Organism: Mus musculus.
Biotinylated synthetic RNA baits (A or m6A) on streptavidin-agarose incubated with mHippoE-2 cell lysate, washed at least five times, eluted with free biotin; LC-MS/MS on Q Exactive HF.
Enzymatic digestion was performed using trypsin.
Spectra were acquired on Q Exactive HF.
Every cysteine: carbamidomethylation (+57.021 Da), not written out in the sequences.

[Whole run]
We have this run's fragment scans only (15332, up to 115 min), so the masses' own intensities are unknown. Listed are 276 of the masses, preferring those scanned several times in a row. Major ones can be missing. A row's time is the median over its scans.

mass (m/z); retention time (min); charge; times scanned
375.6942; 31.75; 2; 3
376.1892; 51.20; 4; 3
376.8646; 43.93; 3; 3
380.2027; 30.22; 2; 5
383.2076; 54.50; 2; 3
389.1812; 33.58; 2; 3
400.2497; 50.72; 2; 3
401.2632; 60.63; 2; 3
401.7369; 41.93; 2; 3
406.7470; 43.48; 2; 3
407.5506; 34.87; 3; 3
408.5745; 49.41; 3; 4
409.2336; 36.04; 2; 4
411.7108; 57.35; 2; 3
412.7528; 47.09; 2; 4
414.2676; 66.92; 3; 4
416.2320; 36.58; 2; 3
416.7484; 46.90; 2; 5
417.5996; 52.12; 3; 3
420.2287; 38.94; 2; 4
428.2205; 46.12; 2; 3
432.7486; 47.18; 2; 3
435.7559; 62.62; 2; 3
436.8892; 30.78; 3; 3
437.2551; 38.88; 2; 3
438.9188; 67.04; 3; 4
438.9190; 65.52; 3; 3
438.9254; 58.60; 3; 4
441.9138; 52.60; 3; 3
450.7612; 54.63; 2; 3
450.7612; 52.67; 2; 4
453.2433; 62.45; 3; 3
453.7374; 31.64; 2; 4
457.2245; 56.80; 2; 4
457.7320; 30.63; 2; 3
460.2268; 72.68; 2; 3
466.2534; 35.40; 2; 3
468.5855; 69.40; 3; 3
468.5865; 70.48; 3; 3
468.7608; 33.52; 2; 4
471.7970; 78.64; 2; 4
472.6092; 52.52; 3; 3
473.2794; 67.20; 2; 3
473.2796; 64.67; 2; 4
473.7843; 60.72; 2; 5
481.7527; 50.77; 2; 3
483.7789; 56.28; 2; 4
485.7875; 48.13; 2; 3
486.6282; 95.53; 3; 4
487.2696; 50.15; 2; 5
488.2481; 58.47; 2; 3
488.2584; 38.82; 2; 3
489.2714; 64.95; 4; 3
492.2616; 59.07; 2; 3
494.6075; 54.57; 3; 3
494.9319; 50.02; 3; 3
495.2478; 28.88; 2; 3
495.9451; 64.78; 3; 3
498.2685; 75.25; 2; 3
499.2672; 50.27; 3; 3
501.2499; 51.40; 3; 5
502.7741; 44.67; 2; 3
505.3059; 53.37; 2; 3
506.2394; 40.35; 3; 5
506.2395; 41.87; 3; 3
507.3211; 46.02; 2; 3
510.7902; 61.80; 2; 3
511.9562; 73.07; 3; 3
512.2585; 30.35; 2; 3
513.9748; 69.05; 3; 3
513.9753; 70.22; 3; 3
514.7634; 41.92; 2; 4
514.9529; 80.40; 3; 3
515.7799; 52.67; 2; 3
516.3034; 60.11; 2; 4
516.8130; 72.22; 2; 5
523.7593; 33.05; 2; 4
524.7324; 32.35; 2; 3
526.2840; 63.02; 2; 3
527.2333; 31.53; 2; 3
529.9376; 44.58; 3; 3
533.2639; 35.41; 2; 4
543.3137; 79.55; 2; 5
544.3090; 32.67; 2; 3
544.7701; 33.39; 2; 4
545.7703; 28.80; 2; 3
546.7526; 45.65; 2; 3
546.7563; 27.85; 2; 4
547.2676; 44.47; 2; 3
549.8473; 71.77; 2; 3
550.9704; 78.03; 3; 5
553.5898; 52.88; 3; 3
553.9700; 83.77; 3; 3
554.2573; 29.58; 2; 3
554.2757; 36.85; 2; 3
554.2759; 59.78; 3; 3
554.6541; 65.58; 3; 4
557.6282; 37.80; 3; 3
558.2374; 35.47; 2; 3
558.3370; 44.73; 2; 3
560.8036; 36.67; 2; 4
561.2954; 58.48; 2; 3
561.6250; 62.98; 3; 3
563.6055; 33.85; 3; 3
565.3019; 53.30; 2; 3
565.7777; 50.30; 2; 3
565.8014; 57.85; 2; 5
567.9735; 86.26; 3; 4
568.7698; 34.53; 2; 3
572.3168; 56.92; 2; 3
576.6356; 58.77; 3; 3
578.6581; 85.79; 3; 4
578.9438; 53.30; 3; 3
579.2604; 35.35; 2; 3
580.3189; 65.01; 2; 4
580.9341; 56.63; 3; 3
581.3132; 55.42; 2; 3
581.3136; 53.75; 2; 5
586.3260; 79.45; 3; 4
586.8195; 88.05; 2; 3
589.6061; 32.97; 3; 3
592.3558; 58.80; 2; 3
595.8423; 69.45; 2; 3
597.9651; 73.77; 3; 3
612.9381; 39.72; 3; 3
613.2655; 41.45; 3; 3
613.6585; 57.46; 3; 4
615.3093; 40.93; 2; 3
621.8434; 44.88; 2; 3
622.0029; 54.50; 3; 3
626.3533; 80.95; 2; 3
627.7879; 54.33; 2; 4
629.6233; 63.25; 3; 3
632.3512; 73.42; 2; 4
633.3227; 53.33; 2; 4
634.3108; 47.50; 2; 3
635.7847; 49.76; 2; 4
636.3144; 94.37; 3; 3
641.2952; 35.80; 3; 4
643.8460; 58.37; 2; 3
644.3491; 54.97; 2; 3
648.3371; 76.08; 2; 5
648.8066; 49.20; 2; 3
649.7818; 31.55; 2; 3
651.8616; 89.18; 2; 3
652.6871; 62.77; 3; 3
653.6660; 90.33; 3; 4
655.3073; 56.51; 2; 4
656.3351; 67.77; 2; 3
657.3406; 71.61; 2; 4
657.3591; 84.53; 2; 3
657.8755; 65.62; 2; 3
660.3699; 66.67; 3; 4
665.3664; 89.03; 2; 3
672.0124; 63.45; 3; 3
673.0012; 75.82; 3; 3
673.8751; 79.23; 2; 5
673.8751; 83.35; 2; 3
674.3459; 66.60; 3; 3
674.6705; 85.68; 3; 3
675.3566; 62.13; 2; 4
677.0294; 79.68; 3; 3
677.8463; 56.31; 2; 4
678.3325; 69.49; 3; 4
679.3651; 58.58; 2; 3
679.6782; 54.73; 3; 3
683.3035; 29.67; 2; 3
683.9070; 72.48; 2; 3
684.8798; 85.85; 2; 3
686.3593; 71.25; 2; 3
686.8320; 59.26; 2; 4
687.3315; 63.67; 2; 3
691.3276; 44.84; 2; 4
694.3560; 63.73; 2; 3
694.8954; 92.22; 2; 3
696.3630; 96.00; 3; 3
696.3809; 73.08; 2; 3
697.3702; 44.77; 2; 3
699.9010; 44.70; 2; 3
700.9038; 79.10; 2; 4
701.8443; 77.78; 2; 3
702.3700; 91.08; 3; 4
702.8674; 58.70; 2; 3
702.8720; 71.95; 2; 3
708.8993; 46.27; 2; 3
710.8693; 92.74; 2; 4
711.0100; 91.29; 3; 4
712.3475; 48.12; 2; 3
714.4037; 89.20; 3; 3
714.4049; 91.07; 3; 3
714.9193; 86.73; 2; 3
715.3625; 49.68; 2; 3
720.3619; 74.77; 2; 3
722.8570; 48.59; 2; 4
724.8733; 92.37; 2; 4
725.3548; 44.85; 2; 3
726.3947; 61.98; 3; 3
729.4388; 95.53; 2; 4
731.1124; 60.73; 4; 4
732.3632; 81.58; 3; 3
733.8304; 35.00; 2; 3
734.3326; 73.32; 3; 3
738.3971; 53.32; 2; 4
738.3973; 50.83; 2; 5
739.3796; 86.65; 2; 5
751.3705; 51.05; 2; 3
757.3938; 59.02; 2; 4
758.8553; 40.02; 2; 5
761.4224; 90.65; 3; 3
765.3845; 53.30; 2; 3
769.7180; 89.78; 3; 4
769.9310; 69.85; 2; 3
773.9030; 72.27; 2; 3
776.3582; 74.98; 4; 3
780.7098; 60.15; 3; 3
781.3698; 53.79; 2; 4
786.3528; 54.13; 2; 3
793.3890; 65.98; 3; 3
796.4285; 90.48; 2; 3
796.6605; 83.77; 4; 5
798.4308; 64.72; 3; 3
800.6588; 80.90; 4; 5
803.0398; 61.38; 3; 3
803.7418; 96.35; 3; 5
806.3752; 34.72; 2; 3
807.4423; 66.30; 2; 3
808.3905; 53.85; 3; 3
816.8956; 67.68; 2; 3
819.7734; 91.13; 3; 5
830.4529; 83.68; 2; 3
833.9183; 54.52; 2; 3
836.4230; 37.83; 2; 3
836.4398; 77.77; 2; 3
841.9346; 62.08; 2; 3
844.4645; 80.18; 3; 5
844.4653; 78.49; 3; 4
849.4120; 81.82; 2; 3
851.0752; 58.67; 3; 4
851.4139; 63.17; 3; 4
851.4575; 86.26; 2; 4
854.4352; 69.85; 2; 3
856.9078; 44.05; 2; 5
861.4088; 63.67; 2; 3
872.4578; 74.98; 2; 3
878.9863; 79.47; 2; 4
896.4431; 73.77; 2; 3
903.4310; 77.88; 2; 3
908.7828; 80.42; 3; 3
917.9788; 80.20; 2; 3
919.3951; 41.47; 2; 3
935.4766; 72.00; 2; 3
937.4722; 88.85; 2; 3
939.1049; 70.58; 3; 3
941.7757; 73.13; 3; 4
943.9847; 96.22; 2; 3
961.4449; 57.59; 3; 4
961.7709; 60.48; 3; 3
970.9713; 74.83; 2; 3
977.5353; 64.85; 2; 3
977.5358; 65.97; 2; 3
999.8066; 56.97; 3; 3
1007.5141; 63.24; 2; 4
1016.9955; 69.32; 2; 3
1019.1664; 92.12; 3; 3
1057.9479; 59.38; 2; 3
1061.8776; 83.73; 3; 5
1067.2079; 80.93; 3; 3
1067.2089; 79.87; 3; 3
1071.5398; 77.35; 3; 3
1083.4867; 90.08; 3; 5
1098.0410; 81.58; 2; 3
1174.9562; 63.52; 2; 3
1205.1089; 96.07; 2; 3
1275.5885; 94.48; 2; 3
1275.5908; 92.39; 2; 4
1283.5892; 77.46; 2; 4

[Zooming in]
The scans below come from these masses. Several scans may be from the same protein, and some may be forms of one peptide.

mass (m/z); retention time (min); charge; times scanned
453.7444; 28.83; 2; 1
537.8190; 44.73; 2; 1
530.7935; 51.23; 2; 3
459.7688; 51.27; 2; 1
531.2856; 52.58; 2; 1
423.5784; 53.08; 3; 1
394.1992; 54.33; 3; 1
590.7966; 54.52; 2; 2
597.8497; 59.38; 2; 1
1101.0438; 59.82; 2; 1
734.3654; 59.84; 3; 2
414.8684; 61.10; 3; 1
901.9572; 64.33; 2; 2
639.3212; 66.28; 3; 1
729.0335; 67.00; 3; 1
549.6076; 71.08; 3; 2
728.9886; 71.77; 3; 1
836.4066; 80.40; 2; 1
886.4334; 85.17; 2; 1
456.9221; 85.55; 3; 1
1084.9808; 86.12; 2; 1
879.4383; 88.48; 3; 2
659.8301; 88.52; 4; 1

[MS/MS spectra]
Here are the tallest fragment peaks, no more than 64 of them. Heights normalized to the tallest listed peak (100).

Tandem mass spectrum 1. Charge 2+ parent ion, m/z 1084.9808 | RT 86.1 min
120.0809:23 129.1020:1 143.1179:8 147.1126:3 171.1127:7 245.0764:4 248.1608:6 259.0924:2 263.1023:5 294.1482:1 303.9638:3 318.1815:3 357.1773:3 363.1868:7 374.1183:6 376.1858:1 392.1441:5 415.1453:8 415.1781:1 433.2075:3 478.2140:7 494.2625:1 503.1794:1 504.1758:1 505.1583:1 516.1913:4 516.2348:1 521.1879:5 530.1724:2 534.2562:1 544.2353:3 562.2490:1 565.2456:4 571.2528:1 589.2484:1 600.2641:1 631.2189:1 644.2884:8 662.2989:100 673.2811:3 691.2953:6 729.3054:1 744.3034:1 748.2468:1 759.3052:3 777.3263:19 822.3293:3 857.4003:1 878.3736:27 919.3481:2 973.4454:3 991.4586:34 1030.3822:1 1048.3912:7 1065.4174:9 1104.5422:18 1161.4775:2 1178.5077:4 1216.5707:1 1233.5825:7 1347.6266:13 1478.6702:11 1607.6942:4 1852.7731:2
Candidate peptides:
1. GLFDEEMNEILTDPSDDTK | 99%
Annotated peaks: 120.08 (immonium F), 129.10 (y1-H2O), 143.12 (a2), 147.11 (y1), 171.11 (b2), 245.08 (internal-DE), 248.16 (y2), 259.09 (internal-EE), 263.10 (internal-FD), 318.18 (b3), 357.18 (internal-NEI), 363.19 (y3), 374.12 (internal-DEE), 376.19 (internal-LFD), 392.14 (internal-FDE), 415.15 (internal-DPSD), 433.21 (b4), 478.21 (y4), 504.18 (internal-EEMN), 505.16 (internal-DEEM), 516.19 (internal-PSDDT), 521.19 (internal-FDEE), 534.26 (a5), 544.24 (b5-H2O), 562.25 (b5), 565.25 (y5), 644.29 (y6-H2O), 662.30 (y6), 673.28 (b6-H2O), 691.30 (b6), 777.33 (y7), 822.33 (b7), 878.37 (y8), 919.35 (b8-NH3), 973.45 (y9-H2O), 991.46 (y9), 1048.39 (b9-NH3), 1065.42 (b9), 1104.54 (y10), 1161.48 (b10-NH3), 1178.51 (b10), 1233.58 (y11), 1347.63 (y12), 1478.67 (y13)

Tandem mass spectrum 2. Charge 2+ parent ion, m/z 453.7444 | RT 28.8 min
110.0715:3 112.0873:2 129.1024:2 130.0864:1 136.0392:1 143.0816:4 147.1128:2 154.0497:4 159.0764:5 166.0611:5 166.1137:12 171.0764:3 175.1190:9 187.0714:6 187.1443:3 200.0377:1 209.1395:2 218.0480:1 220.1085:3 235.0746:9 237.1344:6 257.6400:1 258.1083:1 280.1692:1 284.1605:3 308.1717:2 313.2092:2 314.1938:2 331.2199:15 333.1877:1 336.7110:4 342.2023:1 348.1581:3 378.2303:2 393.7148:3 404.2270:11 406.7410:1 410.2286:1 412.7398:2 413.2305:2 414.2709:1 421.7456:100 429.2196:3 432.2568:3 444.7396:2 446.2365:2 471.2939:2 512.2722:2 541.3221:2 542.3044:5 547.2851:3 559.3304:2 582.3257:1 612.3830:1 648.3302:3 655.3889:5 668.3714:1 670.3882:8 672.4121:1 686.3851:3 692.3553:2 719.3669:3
Candidate peptides:
1. SM[Oxidation]IIDRR | 99%
Annotated peaks: 112.09 (immonium R-NH3), 171.08 (b2-CH4SO), 175.12 (y1), 235.07 (b2), 280.17 (y4(2+)), 284.16 (b3-CH4SO), 313.21 (y2-H2O), 314.19 (y2-NH3), 331.22 (y2), 336.71 (y5(2+)), 342.20 (internal-IID), 348.16 (b3), 378.23 (y6-CH4SO(2+)), 410.23 (y6(2+)), 421.75 (precursor-CH4SO(2+)), 429.22 (y3-NH3), 444.74 (precursor-H2O(2+)), 512.27 (b5-CH4SO), 541.32 (y4-H2O), 542.30 (y4-NH3), 559.33 (y4), 655.39 (y5-NH3), 668.37 (b6-CH4SO), 672.41 (y5)

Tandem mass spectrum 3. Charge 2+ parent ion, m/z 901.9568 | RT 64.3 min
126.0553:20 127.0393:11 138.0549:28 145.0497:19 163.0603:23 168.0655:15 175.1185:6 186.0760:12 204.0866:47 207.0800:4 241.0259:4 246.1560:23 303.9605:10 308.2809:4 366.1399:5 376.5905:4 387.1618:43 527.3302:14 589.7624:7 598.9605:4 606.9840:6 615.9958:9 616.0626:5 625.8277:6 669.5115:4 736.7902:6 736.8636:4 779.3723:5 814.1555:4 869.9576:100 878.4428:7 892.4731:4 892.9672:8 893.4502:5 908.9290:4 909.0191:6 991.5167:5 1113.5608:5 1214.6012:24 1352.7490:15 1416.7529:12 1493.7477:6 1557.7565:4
Candidate peptides:
1. RDDPSGQM[Oxidation]LLLLSDAR | 60%
Annotated peaks: 175.12 (y1), 246.16 (y2), 387.16 (b3), 869.96 (precursor-CH4SO(2+)), 893.45 (precursor-NH3(2+)), 1352.75 (y13-CH4SO), 1416.75 (y13), 1557.76 (b14)

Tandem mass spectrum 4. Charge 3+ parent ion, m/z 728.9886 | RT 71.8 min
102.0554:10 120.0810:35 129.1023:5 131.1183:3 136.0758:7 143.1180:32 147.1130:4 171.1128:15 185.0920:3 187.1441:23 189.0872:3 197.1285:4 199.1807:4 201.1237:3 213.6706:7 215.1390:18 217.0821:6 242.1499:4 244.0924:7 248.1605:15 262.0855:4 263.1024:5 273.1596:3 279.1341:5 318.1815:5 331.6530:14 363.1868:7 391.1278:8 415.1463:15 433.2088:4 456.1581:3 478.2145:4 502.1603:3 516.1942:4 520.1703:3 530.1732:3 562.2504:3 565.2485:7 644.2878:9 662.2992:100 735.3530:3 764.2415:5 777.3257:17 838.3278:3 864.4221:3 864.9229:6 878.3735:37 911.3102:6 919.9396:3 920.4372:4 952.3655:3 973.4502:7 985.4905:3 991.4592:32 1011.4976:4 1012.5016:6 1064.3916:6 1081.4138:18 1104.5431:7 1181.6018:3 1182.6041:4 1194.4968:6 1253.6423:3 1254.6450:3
Compared with scan 1, the neutral mass is about 16.00 Da heavier. The peaks in common include that scan's y3, y4, y5, y6, y7, y8, y9 and y10. Shifted by that mass: scan 1's b7 to 838.33, b9 to 1081.41, b10 to 1194.50.
Candidate peptides:
1. GLFDEEM[Oxidation]NEILTDPSDDTK | 99%
Annotated peaks: 102.06 (immonium E), 120.08 (immonium F), 129.10 (y1-H2O), 143.12 (a2), 147.11 (y1), 171.11 (b2), 185.09 (internal-PS), 187.14 (internal-LT-CO), 189.09 (internal-TD-CO), 197.13 (internal-LT-H2O), 215.14 (internal-LT), 217.08 (internal-TD), 244.09 (internal-NE), 248.16 (y2), 262.09 (internal-M[Oxidation]N), 263.10 (internal-FD), 318.18 (b3), 331.65 (y6(2+)), 363.19 (y3), 391.13 (internal-EM[Oxidation]N), 415.15 (internal-DPSD), 433.21 (b4), 478.21 (y4), 516.19 (internal-PSDDT), 520.17 (internal-EEM[Oxidation]N), 562.25 (b5), 565.25 (y5), 644.29 (y6-H2O), 662.30 (y6), 777.33 (y7), 838.33 (b7), 878.37 (y8), 952.37 (b8), 973.45 (y9-H2O), 991.46 (y9), 1064.39 (b9-NH3), 1081.41 (b9), 1104.54 (y10), 1194.50 (b10)

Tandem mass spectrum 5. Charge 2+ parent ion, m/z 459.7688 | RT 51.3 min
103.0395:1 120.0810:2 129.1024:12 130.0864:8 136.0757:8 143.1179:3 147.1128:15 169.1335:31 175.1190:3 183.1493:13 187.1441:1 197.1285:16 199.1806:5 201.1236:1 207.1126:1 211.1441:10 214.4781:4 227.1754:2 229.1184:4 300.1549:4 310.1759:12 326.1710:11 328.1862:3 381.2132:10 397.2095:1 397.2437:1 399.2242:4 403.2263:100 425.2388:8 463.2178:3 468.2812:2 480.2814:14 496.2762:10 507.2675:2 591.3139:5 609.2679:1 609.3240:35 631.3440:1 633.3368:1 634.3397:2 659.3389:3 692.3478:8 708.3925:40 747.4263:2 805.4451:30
Candidate peptides:
1. LPVEVAYK | 99%
Annotated peaks: 129.10 (y1-H2O), 130.09 (y1-NH3), 136.08 (immonium Y), 147.11 (y1), 169.13 (internal-PV-CO), 183.15 (a2), 197.13 (internal-PV), 201.12 (internal-VE-CO), 211.14 (b2), 229.12 (internal-VE), 300.15 (internal-EVA), 310.18 (y2), 326.17 (internal-PVE), 328.19 (internal-VEV), 381.21 (y3), 399.22 (internal-VEVA), 403.23 (y7(2+)), 425.24 (internal-PVEV), 463.22 (internal-EVAY), 480.28 (y4), 496.28 (internal-PVEVA), 591.31 (y5-H2O), 609.32 (y5), 659.34 (internal-PVEVAY), 708.39 (y6), 805.45 (y7)

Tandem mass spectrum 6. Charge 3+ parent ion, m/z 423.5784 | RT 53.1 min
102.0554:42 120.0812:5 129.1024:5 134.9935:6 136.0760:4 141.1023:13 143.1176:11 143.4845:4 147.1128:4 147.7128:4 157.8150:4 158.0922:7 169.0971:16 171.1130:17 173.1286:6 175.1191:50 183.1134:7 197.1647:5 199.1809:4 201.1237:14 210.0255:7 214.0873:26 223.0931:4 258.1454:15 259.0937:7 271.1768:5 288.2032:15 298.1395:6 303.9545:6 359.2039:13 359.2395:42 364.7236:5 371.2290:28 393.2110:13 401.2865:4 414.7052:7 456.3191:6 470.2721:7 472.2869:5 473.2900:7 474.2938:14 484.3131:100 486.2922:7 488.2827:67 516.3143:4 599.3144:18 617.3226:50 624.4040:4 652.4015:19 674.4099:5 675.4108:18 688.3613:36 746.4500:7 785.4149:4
Candidate peptides:
1. KELIPAEEALR | 99%
Annotated peaks: 102.06 (immonium E), 141.10 (internal-PA-CO), 158.09 (y1-NH3), 169.10 (internal-PA), 175.12 (y1), 258.15 (b2), 259.09 (internal-EE), 271.18 (y2-NH3), 288.20 (y2), 298.14 (internal-PAE), 359.24 (y3), 371.23 (b3), 393.21 (y7(2+)), 456.32 (a4), 470.27 (y4-H2O), 484.31 (b4), 488.28 (y4), 599.31 (y5-H2O), 617.32 (y5), 624.40 (a6), 652.40 (b6), 688.36 (y6), 785.41 (y7)

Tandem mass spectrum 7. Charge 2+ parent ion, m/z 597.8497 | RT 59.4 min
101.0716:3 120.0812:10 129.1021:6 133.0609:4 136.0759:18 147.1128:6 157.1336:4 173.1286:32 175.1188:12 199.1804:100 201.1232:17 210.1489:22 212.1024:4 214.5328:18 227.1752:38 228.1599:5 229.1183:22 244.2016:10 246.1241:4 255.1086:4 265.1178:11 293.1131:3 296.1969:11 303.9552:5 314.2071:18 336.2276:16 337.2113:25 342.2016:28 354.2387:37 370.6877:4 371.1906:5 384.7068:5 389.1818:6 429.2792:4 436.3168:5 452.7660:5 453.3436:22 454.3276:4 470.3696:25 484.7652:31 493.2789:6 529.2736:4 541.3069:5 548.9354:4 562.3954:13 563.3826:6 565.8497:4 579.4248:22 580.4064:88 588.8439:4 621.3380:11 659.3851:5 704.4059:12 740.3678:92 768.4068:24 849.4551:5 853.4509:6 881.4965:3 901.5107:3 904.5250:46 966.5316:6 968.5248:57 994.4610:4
Candidate peptides:
1. LISLFQAM[Oxidation]KK | 99%
Annotated peaks: 101.07 (immonium Q), 120.08 (immonium F), 129.10 (y1-H2O), 147.11 (y1), 199.18 (a2), 227.18 (b2), 296.20 (b3-H2O), 314.21 (b3), 384.71 (y6(2+)), 429.28 (y4-CH4SO), 452.77 (y8-CH4SO(2+)), 484.77 (y8(2+)), 493.28 (y4), 541.31 (y9(2+)), 565.85 (precursor-CH4SO(2+)), 588.84 (precursor-H2O(2+)), 621.34 (y5), 704.41 (y6-CH4SO), 768.41 (y6), 881.50 (y7), 904.53 (y8-CH4SO), 968.52 (y8)
Probable second peptide in the scan: IDIIPNPQER, 2+, precursor 597.83. Ions: 175.12 (y1), 229.12 (b2), 342.20 (b3), 529.27 (y4), 740.37 (y6), 853.45 (y7), 966.53 (y8)

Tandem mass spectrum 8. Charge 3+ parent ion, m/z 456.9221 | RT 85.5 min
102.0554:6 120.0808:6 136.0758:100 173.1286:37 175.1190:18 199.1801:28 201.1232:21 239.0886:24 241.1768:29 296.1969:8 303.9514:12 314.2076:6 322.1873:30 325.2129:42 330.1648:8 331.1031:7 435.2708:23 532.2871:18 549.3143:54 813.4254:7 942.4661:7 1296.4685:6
Candidate peptides:
1. IISLETYNLFR | 98%
Annotated peaks: 102.06 (immonium E), 120.08 (immonium F), 136.08 (immonium Y), 173.13 (internal-IS-CO), 175.12 (y1), 199.18 (a2), 201.12 (internal-IS), 296.20 (b3-H2O), 314.21 (b3), 322.19 (y2), 330.16 (internal-SLE), 435.27 (y3), 532.29 (y4-NH3), 549.31 (y4), 813.43 (y6), 942.47 (y7)

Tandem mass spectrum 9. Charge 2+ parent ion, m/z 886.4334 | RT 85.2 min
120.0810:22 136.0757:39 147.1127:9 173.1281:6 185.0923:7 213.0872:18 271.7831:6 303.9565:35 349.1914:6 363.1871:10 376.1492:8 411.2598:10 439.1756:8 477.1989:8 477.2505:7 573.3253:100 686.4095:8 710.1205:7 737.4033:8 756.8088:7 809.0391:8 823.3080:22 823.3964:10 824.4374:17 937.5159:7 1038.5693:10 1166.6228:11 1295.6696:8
Candidate peptides:
1. DPYTEQTISLFQAMK | 99%
Annotated peaks: 120.08 (immonium F), 136.08 (immonium Y), 147.11 (y1), 185.09 (a2), 213.09 (b2), 349.19 (y3), 376.15 (b3), 477.20 (b4), 477.25 (y4), 737.40 (y6), 824.44 (y7), 937.52 (y8), 1038.57 (y9), 1166.62 (y10), 1295.67 (y11)

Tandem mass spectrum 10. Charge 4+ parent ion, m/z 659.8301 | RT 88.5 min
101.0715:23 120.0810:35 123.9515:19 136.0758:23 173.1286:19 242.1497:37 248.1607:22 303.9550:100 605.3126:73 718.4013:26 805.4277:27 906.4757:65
Candidate peptides:
1. SQVM[Oxidation]DEATALQLQEGLTSIEEVTK | 60%
Annotated peaks: 101.07 (immonium Q), 242.15 (internal-LQ), 248.16 (y2), 605.31 (y5), 718.40 (y6), 805.43 (y7), 906.48 (y8)

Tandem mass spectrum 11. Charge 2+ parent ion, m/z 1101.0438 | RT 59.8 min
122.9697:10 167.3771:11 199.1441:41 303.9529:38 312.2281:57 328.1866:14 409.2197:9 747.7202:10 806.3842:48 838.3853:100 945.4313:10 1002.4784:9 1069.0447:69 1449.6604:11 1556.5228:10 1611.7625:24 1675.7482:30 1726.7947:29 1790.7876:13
Candidate peptides:
1. VVIVDPETGKEM[Oxidation]SVYEAYR | 90%
Annotated peaks: 199.14 (b2), 312.23 (b3), 328.19 (internal-IVD), 409.22 (y3), 806.38 (y14-CH4SO(2+)), 838.39 (y14(2+)), 945.43 (y16(2+)), 1069.04 (precursor-CH4SO(2+)), 1449.66 (y12), 1611.76 (y14-CH4SO), 1675.75 (y14), 1726.79 (y15-CH4SO), 1790.79 (y15)

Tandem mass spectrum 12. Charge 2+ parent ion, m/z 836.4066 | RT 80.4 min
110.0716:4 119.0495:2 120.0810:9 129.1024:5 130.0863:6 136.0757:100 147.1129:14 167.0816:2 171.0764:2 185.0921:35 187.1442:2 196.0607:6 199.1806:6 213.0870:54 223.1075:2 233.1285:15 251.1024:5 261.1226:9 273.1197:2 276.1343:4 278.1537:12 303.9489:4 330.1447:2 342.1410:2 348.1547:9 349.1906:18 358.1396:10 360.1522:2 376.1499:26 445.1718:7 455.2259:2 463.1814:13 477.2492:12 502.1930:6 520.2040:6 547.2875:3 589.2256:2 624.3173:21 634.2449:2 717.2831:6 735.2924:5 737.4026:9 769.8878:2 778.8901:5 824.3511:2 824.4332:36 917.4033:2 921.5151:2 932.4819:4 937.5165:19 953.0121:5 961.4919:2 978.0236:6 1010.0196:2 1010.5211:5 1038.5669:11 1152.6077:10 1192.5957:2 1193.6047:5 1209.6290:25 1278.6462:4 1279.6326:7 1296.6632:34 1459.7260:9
Candidate peptides:
1. DPYSGNTISLFQAMK | 99%
Annotated peaks: 120.08 (immonium F), 129.10 (y1-H2O), 130.09 (y1-NH3), 136.08 (immonium Y), 147.11 (y1), 185.09 (a2), 213.09 (b2), 223.11 (internal-YS-CO), 233.13 (internal-PY-CO), 251.10 (internal-YS), 261.12 (internal-PY), 273.12 (internal-GNT), 276.13 (internal-FQ), 278.15 (y2), 348.15 (a3), 349.19 (y3), 358.14 (b3-H2O), 360.15 (internal-SGNT), 376.15 (b3), 445.17 (b4-H2O), 463.18 (b4), 477.25 (y4), 502.19 (b5-H2O), 520.20 (b5), 624.32 (y5), 634.24 (b6), 717.28 (b7-H2O), 735.29 (b7), 737.40 (y6), 769.89 (y14-H2O(2+)), 778.89 (y14(2+)), 824.43 (y7), 917.40 (b9-H2O), 937.52 (y8), 1038.57 (y9), 1152.61 (y10), 1192.60 (y11-NH3), 1209.63 (y11), 1278.65 (y12-H2O), 1279.63 (y12-NH3), 1296.66 (y12), 1459.73 (y13)

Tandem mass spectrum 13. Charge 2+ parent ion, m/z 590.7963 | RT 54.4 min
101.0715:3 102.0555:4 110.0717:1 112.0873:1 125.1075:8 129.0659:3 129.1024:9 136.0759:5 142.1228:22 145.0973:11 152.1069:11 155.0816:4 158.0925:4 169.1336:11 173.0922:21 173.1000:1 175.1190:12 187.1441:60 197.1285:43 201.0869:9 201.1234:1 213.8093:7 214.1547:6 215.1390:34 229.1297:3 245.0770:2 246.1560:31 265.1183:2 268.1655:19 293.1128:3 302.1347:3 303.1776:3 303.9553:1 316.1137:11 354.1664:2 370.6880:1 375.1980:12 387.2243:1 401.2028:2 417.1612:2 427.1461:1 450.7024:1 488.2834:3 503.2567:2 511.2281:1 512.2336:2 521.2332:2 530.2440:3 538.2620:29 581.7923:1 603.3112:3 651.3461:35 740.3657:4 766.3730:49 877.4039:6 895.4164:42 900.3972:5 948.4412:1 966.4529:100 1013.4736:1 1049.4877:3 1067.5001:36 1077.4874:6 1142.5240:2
Candidate peptides:
1. LTAEDLYEAR | 99%
Annotated peaks: 102.06 (immonium E), 112.09 (immonium R-NH3), 136.08 (immonium Y), 145.10 (internal-TA-CO), 155.08 (internal-TA-H2O), 158.09 (y1-NH3), 173.09 (internal-TA), 175.12 (y1), 187.14 (a2), 197.13 (b2-H2O), 201.09 (internal-AE), 215.14 (b2), 229.13 (y2-NH3), 245.08 (internal-ED), 246.16 (y2), 265.12 (internal-YE-CO), 268.17 (b3-H2O), 293.11 (internal-YE), 302.13 (internal-TAE), 316.11 (internal-AED), 375.20 (y3), 417.16 (internal-TAED), 512.23 (b5-H2O), 521.23 (y4-NH3), 530.24 (b5), 538.26 (y4), 581.79 (precursor-H2O(2+)), 651.35 (y5), 766.37 (y6), 877.40 (y7-H2O), 895.42 (y7), 948.44 (y8-H2O), 966.45 (y8), 1049.49 (y9-H2O), 1067.50 (y9)

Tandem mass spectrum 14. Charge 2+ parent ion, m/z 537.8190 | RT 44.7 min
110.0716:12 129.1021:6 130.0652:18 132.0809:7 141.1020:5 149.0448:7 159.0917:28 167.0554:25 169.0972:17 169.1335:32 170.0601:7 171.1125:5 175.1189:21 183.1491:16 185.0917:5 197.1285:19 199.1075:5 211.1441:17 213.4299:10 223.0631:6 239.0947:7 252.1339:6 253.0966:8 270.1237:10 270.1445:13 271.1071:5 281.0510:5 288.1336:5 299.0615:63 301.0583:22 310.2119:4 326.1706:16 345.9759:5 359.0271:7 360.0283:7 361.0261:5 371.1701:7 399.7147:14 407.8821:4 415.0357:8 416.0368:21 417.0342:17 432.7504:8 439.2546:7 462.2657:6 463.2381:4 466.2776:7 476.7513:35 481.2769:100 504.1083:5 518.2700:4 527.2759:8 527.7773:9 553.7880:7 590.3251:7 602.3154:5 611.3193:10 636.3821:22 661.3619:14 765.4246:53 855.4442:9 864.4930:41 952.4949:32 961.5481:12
Against scan 5, the neutral mass is about 156.10 Da heavier. The peaks in common include scan 5's b2. Shifted by that mass: that scan's y2 to 466.28 (y3 here), y4 to 636.38 (y5 here), y5 to 765.42 (y6 here), y6 to 864.49 (y7 here), y7 to 961.55 (y8 here).
Candidate peptides:
1. LPVEVAYKR | 99%
Annotated peaks: 175.12 (y1), 183.15 (a2), 211.14 (b2), 310.21 (b3), 326.17 (internal-PVE), 432.75 (y7(2+)), 439.25 (b4), 466.28 (y3), 481.28 (y8(2+)), 636.38 (y5), 765.42 (y6), 864.49 (y7), 961.55 (y8)

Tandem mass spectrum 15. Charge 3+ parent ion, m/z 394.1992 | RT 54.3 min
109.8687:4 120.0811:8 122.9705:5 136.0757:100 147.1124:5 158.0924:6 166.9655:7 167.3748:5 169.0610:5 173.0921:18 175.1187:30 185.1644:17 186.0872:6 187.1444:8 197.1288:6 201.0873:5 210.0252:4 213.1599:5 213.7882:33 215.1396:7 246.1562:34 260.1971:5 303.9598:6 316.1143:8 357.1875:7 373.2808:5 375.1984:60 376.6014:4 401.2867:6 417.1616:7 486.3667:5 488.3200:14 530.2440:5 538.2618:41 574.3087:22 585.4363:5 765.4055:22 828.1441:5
The same neutral mass as scan 13, at another charge and at about the same time. Recurring here: scan 13's b2, b5, y1, y2, y3 and y4.
Candidate peptides:
1. LTAEDLYEAR | 99%
Annotated peaks: 136.08 (immonium Y), 158.09 (y1-NH3), 173.09 (internal-TA), 175.12 (y1), 187.14 (a2), 197.13 (b2-H2O), 201.09 (internal-AE), 215.14 (b2), 246.16 (y2), 316.11 (internal-AED), 357.19 (y3-H2O), 375.20 (y3), 417.16 (internal-TAED), 530.24 (b5), 538.26 (y4)

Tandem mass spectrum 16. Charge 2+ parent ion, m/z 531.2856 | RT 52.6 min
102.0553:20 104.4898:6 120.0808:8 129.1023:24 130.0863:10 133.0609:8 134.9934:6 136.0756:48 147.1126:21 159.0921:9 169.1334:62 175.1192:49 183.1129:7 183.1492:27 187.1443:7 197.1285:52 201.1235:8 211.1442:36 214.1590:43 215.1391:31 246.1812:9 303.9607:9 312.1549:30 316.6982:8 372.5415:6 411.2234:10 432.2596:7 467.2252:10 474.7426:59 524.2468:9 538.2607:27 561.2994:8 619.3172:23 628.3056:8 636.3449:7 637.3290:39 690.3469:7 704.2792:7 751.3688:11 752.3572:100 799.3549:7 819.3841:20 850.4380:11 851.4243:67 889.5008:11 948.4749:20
Candidate peptides:
1. LPVDVAYQ[Deamidated]R | 98%
Annotated peaks: 136.08 (immonium Y), 169.13 (internal-PV-CO), 175.12 (y1), 183.15 (a2), 197.13 (internal-PV), 211.14 (b2), 312.15 (internal-PVD), 411.22 (internal-PVDV), 467.23 (y3), 474.74 (y8(2+)), 538.26 (y4), 637.33 (y5), 752.36 (y6), 851.42 (y7), 948.47 (y8)

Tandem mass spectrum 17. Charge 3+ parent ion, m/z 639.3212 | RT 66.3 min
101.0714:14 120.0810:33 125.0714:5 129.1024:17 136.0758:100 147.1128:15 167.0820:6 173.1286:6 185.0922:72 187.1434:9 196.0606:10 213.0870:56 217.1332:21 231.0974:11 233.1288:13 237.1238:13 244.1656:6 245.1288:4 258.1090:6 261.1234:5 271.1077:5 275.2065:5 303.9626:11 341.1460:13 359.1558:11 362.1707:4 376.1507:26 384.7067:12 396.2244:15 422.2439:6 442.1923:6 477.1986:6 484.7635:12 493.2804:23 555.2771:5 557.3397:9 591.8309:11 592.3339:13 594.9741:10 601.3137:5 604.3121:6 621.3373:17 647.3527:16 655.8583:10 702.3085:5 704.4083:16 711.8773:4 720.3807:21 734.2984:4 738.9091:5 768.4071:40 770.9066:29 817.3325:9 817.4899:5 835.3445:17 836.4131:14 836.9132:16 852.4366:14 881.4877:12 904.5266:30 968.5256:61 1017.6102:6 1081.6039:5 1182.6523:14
Relative to scan 9, this peptide measures about 144.09 Da heavier. Recurring here: scan 9's b2, b3, b4 and y1. Moved by the same mass: that scan's y3 to 493.28 (y4 here), y4 to 621.34 (y5 here), y6 to 881.49 (y7 here), y7 to 968.53 (y8 here), y8 to 1081.60 (y9 here).
Candidate peptides:
1. DPYTEQTISLFQAM[Oxidation]KK | 99%
Annotated peaks: 101.07 (immonium Q), 120.08 (immonium F), 129.10 (y1-H2O), 136.08 (immonium Y), 147.11 (y1), 185.09 (a2), 213.09 (b2), 231.10 (internal-TE), 233.13 (internal-PY-CO), 258.11 (internal-EQ), 261.12 (internal-PY), 275.21 (y2), 341.15 (internal-TEQ-H2O), 359.16 (internal-TEQ), 362.17 (internal-PYT), 376.15 (b3), 384.71 (y6(2+)), 422.24 (y3), 477.20 (b4), 484.76 (y8(2+)), 493.28 (y4), 557.34 (y5-CH4SO), 591.83 (y10(2+)), 592.33 (y10(2+) M+1), 604.31 (y5-NH3), 621.34 (y5), 647.35 (y11-NH3(2+)), 655.86 (y11(2+)), 704.41 (y6-CH4SO), 720.38 (y12(2+)), 734.30 (b6), 738.91 (y13-CH4SO(2+)), 768.41 (y6), 770.91 (y13(2+)), 817.33 (b7-H2O), 817.49 (y7-CH4SO), 835.34 (b7), 852.44 (y14(2+)), 881.49 (y7), 904.53 (y8-CH4SO), 968.53 (y8), 1017.61 (y9-CH4SO), 1081.60 (y9), 1182.65 (y10)

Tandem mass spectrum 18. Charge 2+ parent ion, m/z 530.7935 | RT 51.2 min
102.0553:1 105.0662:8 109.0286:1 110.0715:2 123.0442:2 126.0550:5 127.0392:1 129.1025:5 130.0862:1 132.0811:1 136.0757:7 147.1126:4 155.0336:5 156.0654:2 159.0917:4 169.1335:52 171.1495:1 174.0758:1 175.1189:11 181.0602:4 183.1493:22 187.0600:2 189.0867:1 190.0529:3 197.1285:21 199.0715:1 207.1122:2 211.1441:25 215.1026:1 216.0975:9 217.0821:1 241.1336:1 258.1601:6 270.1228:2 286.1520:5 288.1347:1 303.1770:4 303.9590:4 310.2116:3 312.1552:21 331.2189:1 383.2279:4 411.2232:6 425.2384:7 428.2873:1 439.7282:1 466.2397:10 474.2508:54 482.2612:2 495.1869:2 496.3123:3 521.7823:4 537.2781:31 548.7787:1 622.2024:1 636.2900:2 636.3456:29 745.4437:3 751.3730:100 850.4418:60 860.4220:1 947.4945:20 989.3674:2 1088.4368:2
Against scan 16, the neutral mass is about 0.98 Da lighter. The peaks in common include scan 16's b2 and y1. Moved by the same mass: scan 16's y3 to 466.24, y4 to 537.28, y5 to 636.35, y6 to 751.37, y7 to 850.44.
Candidate peptides:
1. LPVDVAYQR | 99%
Annotated peaks: 136.08 (immonium Y), 169.13 (internal-PV-CO), 175.12 (y1), 183.15 (a2), 197.13 (internal-PV), 211.14 (b2), 215.10 (internal-VD), 286.15 (y2-NH3), 303.18 (y2), 310.21 (b3), 312.16 (internal-PVD), 411.22 (internal-PVDV), 425.24 (b4), 466.24 (y3), 474.25 (y8(2+)), 482.26 (internal-PVDVA), 521.78 (precursor-H2O(2+)), 537.28 (y4), 636.35 (y5), 751.37 (y6), 850.44 (y7), 947.49 (y8)

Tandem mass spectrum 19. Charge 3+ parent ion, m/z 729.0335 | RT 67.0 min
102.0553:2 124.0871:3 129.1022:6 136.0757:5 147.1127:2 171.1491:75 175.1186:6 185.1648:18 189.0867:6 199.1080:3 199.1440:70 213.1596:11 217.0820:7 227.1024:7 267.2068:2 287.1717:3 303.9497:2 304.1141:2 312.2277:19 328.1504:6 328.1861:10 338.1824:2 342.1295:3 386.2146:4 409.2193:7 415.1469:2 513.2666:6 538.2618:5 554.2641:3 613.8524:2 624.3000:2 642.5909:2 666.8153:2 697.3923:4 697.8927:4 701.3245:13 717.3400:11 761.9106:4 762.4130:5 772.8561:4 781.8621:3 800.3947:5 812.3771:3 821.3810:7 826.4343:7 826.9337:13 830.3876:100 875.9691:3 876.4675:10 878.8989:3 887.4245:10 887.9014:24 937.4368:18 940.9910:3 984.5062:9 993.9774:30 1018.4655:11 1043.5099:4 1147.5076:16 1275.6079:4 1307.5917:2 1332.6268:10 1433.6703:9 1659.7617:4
Against scan 11, the neutral mass is about 15.99 Da lighter. The peaks in common include scan 11's b2, b3 and y3. Moved by the same mass, divided by the ion's charge: that scan's y12 to 1433.67, y14 to 1659.76, y14(2+) to 830.39, y16(2+) to 937.44.
Candidate peptides:
1. VVIVDPETGKEMSVYEAYR | 99%
Annotated peaks: 102.06 (immonium E), 136.08 (immonium Y), 171.15 (a2), 175.12 (y1), 185.16 (internal-VI-CO), 199.11 (internal-PE-CO), 199.14 (b2), 213.16 (internal-VI), 227.10 (internal-PE), 287.17 (internal-TGK), 312.23 (b3), 328.15 (internal-PET), 328.19 (internal-IVD), 338.18 (y2), 342.13 (internal-DPE), 409.22 (y3), 513.27 (internal-PETGK), 538.26 (y4), 666.82 (y11(2+)), 701.32 (y5), 717.34 (y12(2+)), 772.86 (y13-H2O(2+)), 781.86 (y13(2+)), 800.39 (y6), 821.38 (y14-H2O(2+)), 830.39 (y14(2+)), 878.90 (y15-H2O(2+)), 887.42 (y7), 887.90 (y15(2+)), 937.44 (y16(2+)), 993.98 (y17(2+)), 1018.47 (y8), 1043.51 (y18(2+)), 1147.51 (y9), 1275.61 (y10), 1332.63 (y11), 1433.67 (y12), 1659.76 (y14)

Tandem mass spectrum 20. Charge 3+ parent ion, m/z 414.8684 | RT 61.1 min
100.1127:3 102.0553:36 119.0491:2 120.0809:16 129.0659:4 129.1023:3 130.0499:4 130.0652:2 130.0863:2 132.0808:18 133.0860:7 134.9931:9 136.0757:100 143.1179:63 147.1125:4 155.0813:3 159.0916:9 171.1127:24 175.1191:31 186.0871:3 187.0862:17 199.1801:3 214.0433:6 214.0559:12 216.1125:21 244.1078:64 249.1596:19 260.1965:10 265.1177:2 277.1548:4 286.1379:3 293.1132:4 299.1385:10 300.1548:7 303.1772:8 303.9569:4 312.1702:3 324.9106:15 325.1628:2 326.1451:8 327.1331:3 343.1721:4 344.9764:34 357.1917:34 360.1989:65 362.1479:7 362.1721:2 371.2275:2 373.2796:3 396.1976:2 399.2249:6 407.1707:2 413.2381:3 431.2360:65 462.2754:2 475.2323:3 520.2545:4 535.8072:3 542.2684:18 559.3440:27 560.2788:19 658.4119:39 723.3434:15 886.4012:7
Candidate peptides:
1. GWLYYEAGQR | 99%
Annotated peaks: 102.06 (immonium E), 129.07 (internal-AG), 136.08 (immonium Y), 159.09 (immonium W), 175.12 (y1), 186.09 (internal-GQ), 216.11 (a2), 244.11 (b2), 249.16 (internal-LY-CO), 265.12 (internal-YE-CO), 277.15 (internal-LY), 293.11 (internal-YE), 299.14 (internal-YY-CO), 303.18 (y2), 327.13 (internal-YY), 343.17 (y3-NH3), 357.19 (b3), 360.20 (y3), 362.17 (y6(2+)), 431.24 (y4), 520.25 (b4), 542.27 (y5-H2O), 560.28 (y5), 723.34 (y6), 886.40 (y7)

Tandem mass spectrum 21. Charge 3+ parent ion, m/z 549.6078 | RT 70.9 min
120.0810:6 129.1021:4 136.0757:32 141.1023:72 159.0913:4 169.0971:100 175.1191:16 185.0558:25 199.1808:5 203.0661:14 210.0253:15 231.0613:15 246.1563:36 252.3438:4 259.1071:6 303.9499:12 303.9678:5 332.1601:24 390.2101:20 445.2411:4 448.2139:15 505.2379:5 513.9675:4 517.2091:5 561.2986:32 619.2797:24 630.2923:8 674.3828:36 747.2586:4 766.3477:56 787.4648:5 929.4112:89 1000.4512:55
Candidate peptides:
1. DDPSGQM[Oxidation]LLLLSDAR | 99%
Annotated peaks: 175.12 (y1), 203.07 (a2), 231.06 (b2), 246.16 (y2), 448.21 (y4), 517.21 (internal-PSGQM[Oxidation]), 561.30 (y5), 630.29 (internal-PSGQM[Oxidation]L), 674.38 (y6), 747.26 (b7), 787.46 (y7)

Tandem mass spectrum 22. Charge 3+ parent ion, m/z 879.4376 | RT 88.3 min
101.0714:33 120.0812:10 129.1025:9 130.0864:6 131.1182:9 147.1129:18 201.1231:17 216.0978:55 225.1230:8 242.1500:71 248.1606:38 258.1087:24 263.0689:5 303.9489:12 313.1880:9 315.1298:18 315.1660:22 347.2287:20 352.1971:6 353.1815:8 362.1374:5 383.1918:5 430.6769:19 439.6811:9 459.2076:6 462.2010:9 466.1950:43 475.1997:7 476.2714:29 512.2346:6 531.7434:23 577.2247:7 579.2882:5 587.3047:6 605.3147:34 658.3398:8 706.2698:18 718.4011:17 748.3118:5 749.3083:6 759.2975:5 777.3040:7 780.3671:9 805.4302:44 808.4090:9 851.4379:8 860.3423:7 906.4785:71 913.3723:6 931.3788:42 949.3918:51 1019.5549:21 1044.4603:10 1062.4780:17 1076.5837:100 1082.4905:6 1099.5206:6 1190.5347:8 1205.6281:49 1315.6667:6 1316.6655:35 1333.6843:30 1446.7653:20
Candidate peptides:
1. SQVM[Oxidation]DEATALQLQEGLTSIEEVTK | 99%
Annotated peaks: 101.07 (immonium Q), 129.10 (y1-H2O), 130.09 (y1-NH3), 147.11 (y1), 201.12 (internal-SI), 216.10 (b2), 242.15 (internal-LQ), 248.16 (y2), 258.11 (internal-QE), 263.07 (internal-M[Oxidation]D), 313.19 (internal-ALQ), 315.13 (internal-QEG), 315.17 (b3), 347.23 (y3), 362.14 (internal-VM[Oxidation]D), 459.21 (internal-SIEE), 462.20 (b4), 476.27 (y4), 577.22 (b5), 587.30 (y5-H2O), 605.31 (y5), 658.34 (y12-H2O(2+)), 706.27 (b6), 718.40 (y6), 749.31 (a7), 759.30 (b7-H2O), 777.30 (b7), 805.43 (y7), 860.34 (b8-H2O), 906.48 (y8), 931.38 (b9-H2O), 949.39 (b9), 1019.55 (y9), 1044.46 (b10-H2O), 1062.48 (b10), 1076.58 (y10), 1190.53 (b11), 1205.63 (y11), 1315.67 (y12-H2O), 1316.67 (y12-NH3), 1333.68 (y12), 1446.77 (y13)

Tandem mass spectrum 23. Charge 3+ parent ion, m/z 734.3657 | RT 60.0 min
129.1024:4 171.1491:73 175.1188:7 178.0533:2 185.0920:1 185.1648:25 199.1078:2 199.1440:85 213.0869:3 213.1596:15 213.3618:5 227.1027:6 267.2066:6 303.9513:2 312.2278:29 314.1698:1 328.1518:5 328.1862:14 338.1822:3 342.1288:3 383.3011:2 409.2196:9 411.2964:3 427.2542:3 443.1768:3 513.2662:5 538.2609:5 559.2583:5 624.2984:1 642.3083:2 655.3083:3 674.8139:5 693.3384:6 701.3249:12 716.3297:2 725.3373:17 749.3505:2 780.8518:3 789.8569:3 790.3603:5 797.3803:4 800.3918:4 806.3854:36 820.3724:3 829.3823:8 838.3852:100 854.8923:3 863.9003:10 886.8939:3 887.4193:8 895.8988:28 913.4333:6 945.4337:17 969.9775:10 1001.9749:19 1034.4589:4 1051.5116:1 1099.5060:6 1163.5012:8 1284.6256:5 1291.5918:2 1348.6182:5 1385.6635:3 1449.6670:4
Same neutral mass as scan 11, in a different charge state and at about the same time. The peaks in common include that scan's b2, b3, y3, y12, y14(2+) and y16(2+).
Candidate peptides:
1. VVIVDPETGKEM[Oxidation]SVYEAYR | 99%
Annotated peaks: 171.15 (a2), 175.12 (y1), 185.09 (internal-DP-CO), 185.16 (internal-VI-CO), 199.11 (internal-PE-CO), 199.14 (b2), 213.09 (internal-DP), 213.16 (internal-VI), 227.10 (internal-PE), 312.23 (b3), 328.15 (internal-PET), 328.19 (internal-IVD), 338.18 (y2), 342.13 (internal-DPE), 383.30 (a4), 409.22 (y3), 411.30 (b4), 427.25 (internal-VIVD), 443.18 (internal-DPET), 513.27 (internal-PETGK), 538.26 (y4), 642.31 (internal-PETGKE), 674.81 (y11(2+)), 693.34 (y12-CH4SO(2+)), 701.32 (y5), 716.33 (y12-H2O(2+)), 725.34 (y12(2+)), 780.85 (y13-H2O(2+)), 789.86 (y13(2+)), 790.36 (y13(2+) M+1), 800.39 (y6), 806.39 (y14-CH4SO(2+)), 829.38 (y14-H2O(2+)), 838.39 (y14(2+)), 863.90 (y15-CH4SO(2+)), 886.89 (y15-H2O(2+)), 887.42 (y7), 895.90 (y15(2+)), 913.43 (y16-CH4SO(2+)), 945.43 (y16(2+)), 969.98 (y17-CH4SO(2+)), 1001.97 (y17(2+)), 1034.46 (y8), 1051.51 (y18(2+)), 1099.51 (y9-CH4SO), 1163.50 (y9), 1284.63 (y11-CH4SO), 1291.59 (y10), 1348.62 (y11), 1385.66 (y12-CH4SO), 1449.67 (y12)

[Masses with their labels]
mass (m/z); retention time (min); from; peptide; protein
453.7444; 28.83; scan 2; SM[Oxidation]IIDRR; Plec
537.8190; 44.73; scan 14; LPVEVAYKR; Plec
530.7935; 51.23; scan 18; LPVDVAYQR; Plec
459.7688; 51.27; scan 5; LPVEVAYK; Plec
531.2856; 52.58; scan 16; LPVDVAYQ[Deamidated]R; Plec
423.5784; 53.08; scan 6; KELIPAEEALR; Plec
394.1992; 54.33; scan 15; LTAEDLYEAR; Plec
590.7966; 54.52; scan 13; LTAEDLYEAR; Plec
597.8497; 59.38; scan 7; LISLFQAM[Oxidation]KK; Plec
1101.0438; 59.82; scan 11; VVIVDPETGKEM[Oxidation]SVYEAYR; Plec
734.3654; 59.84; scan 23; VVIVDPETGKEM[Oxidation]SVYEAYR; Plec
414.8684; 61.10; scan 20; GWLYYEAGQR; Plec
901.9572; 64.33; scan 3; RDDPSGQM[Oxidation]LLLLSDAR (uncertain); Plec, if the peptide is right
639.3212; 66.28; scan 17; DPYTEQTISLFQAM[Oxidation]KK; Plec
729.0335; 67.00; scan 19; VVIVDPETGKEMSVYEAYR; Plec
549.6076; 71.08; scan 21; DDPSGQM[Oxidation]LLLLSDAR; Plec
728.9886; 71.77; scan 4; GLFDEEM[Oxidation]NEILTDPSDDTK; Plec
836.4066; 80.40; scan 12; DPYSGNTISLFQAMK; Plec
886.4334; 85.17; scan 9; DPYTEQTISLFQAMK; Plec
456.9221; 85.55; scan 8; IISLETYNLFR; Plec
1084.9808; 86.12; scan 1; GLFDEEMNEILTDPSDDTK; Plec
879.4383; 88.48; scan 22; SQVM[Oxidation]DEATALQLQEGLTSIEEVTK; Plec
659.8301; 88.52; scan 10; SQVM[Oxidation]DEATALQLQEGLTSIEEVTK (uncertain); Plec, if the peptide is right

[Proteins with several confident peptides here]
- Scans 1, 2, 4, 5, 6, 7, 8, 9, 11, 12, 13, 14, 15, 16, 17, 18, 19, 20, 21, 22 and 23: 16 peptides of Plectin (Plec, Q9QXS1). These scans cover residues 3582-3596, 3627-3635, 3791-3811, 3917-3942, 4011-4025, 4044-4067, 4166-4175, 4205-4232, 4285-4303, 4336-4342 and 4521-4530 of its 4691 residues. Scans 3 and 10 may belong here too.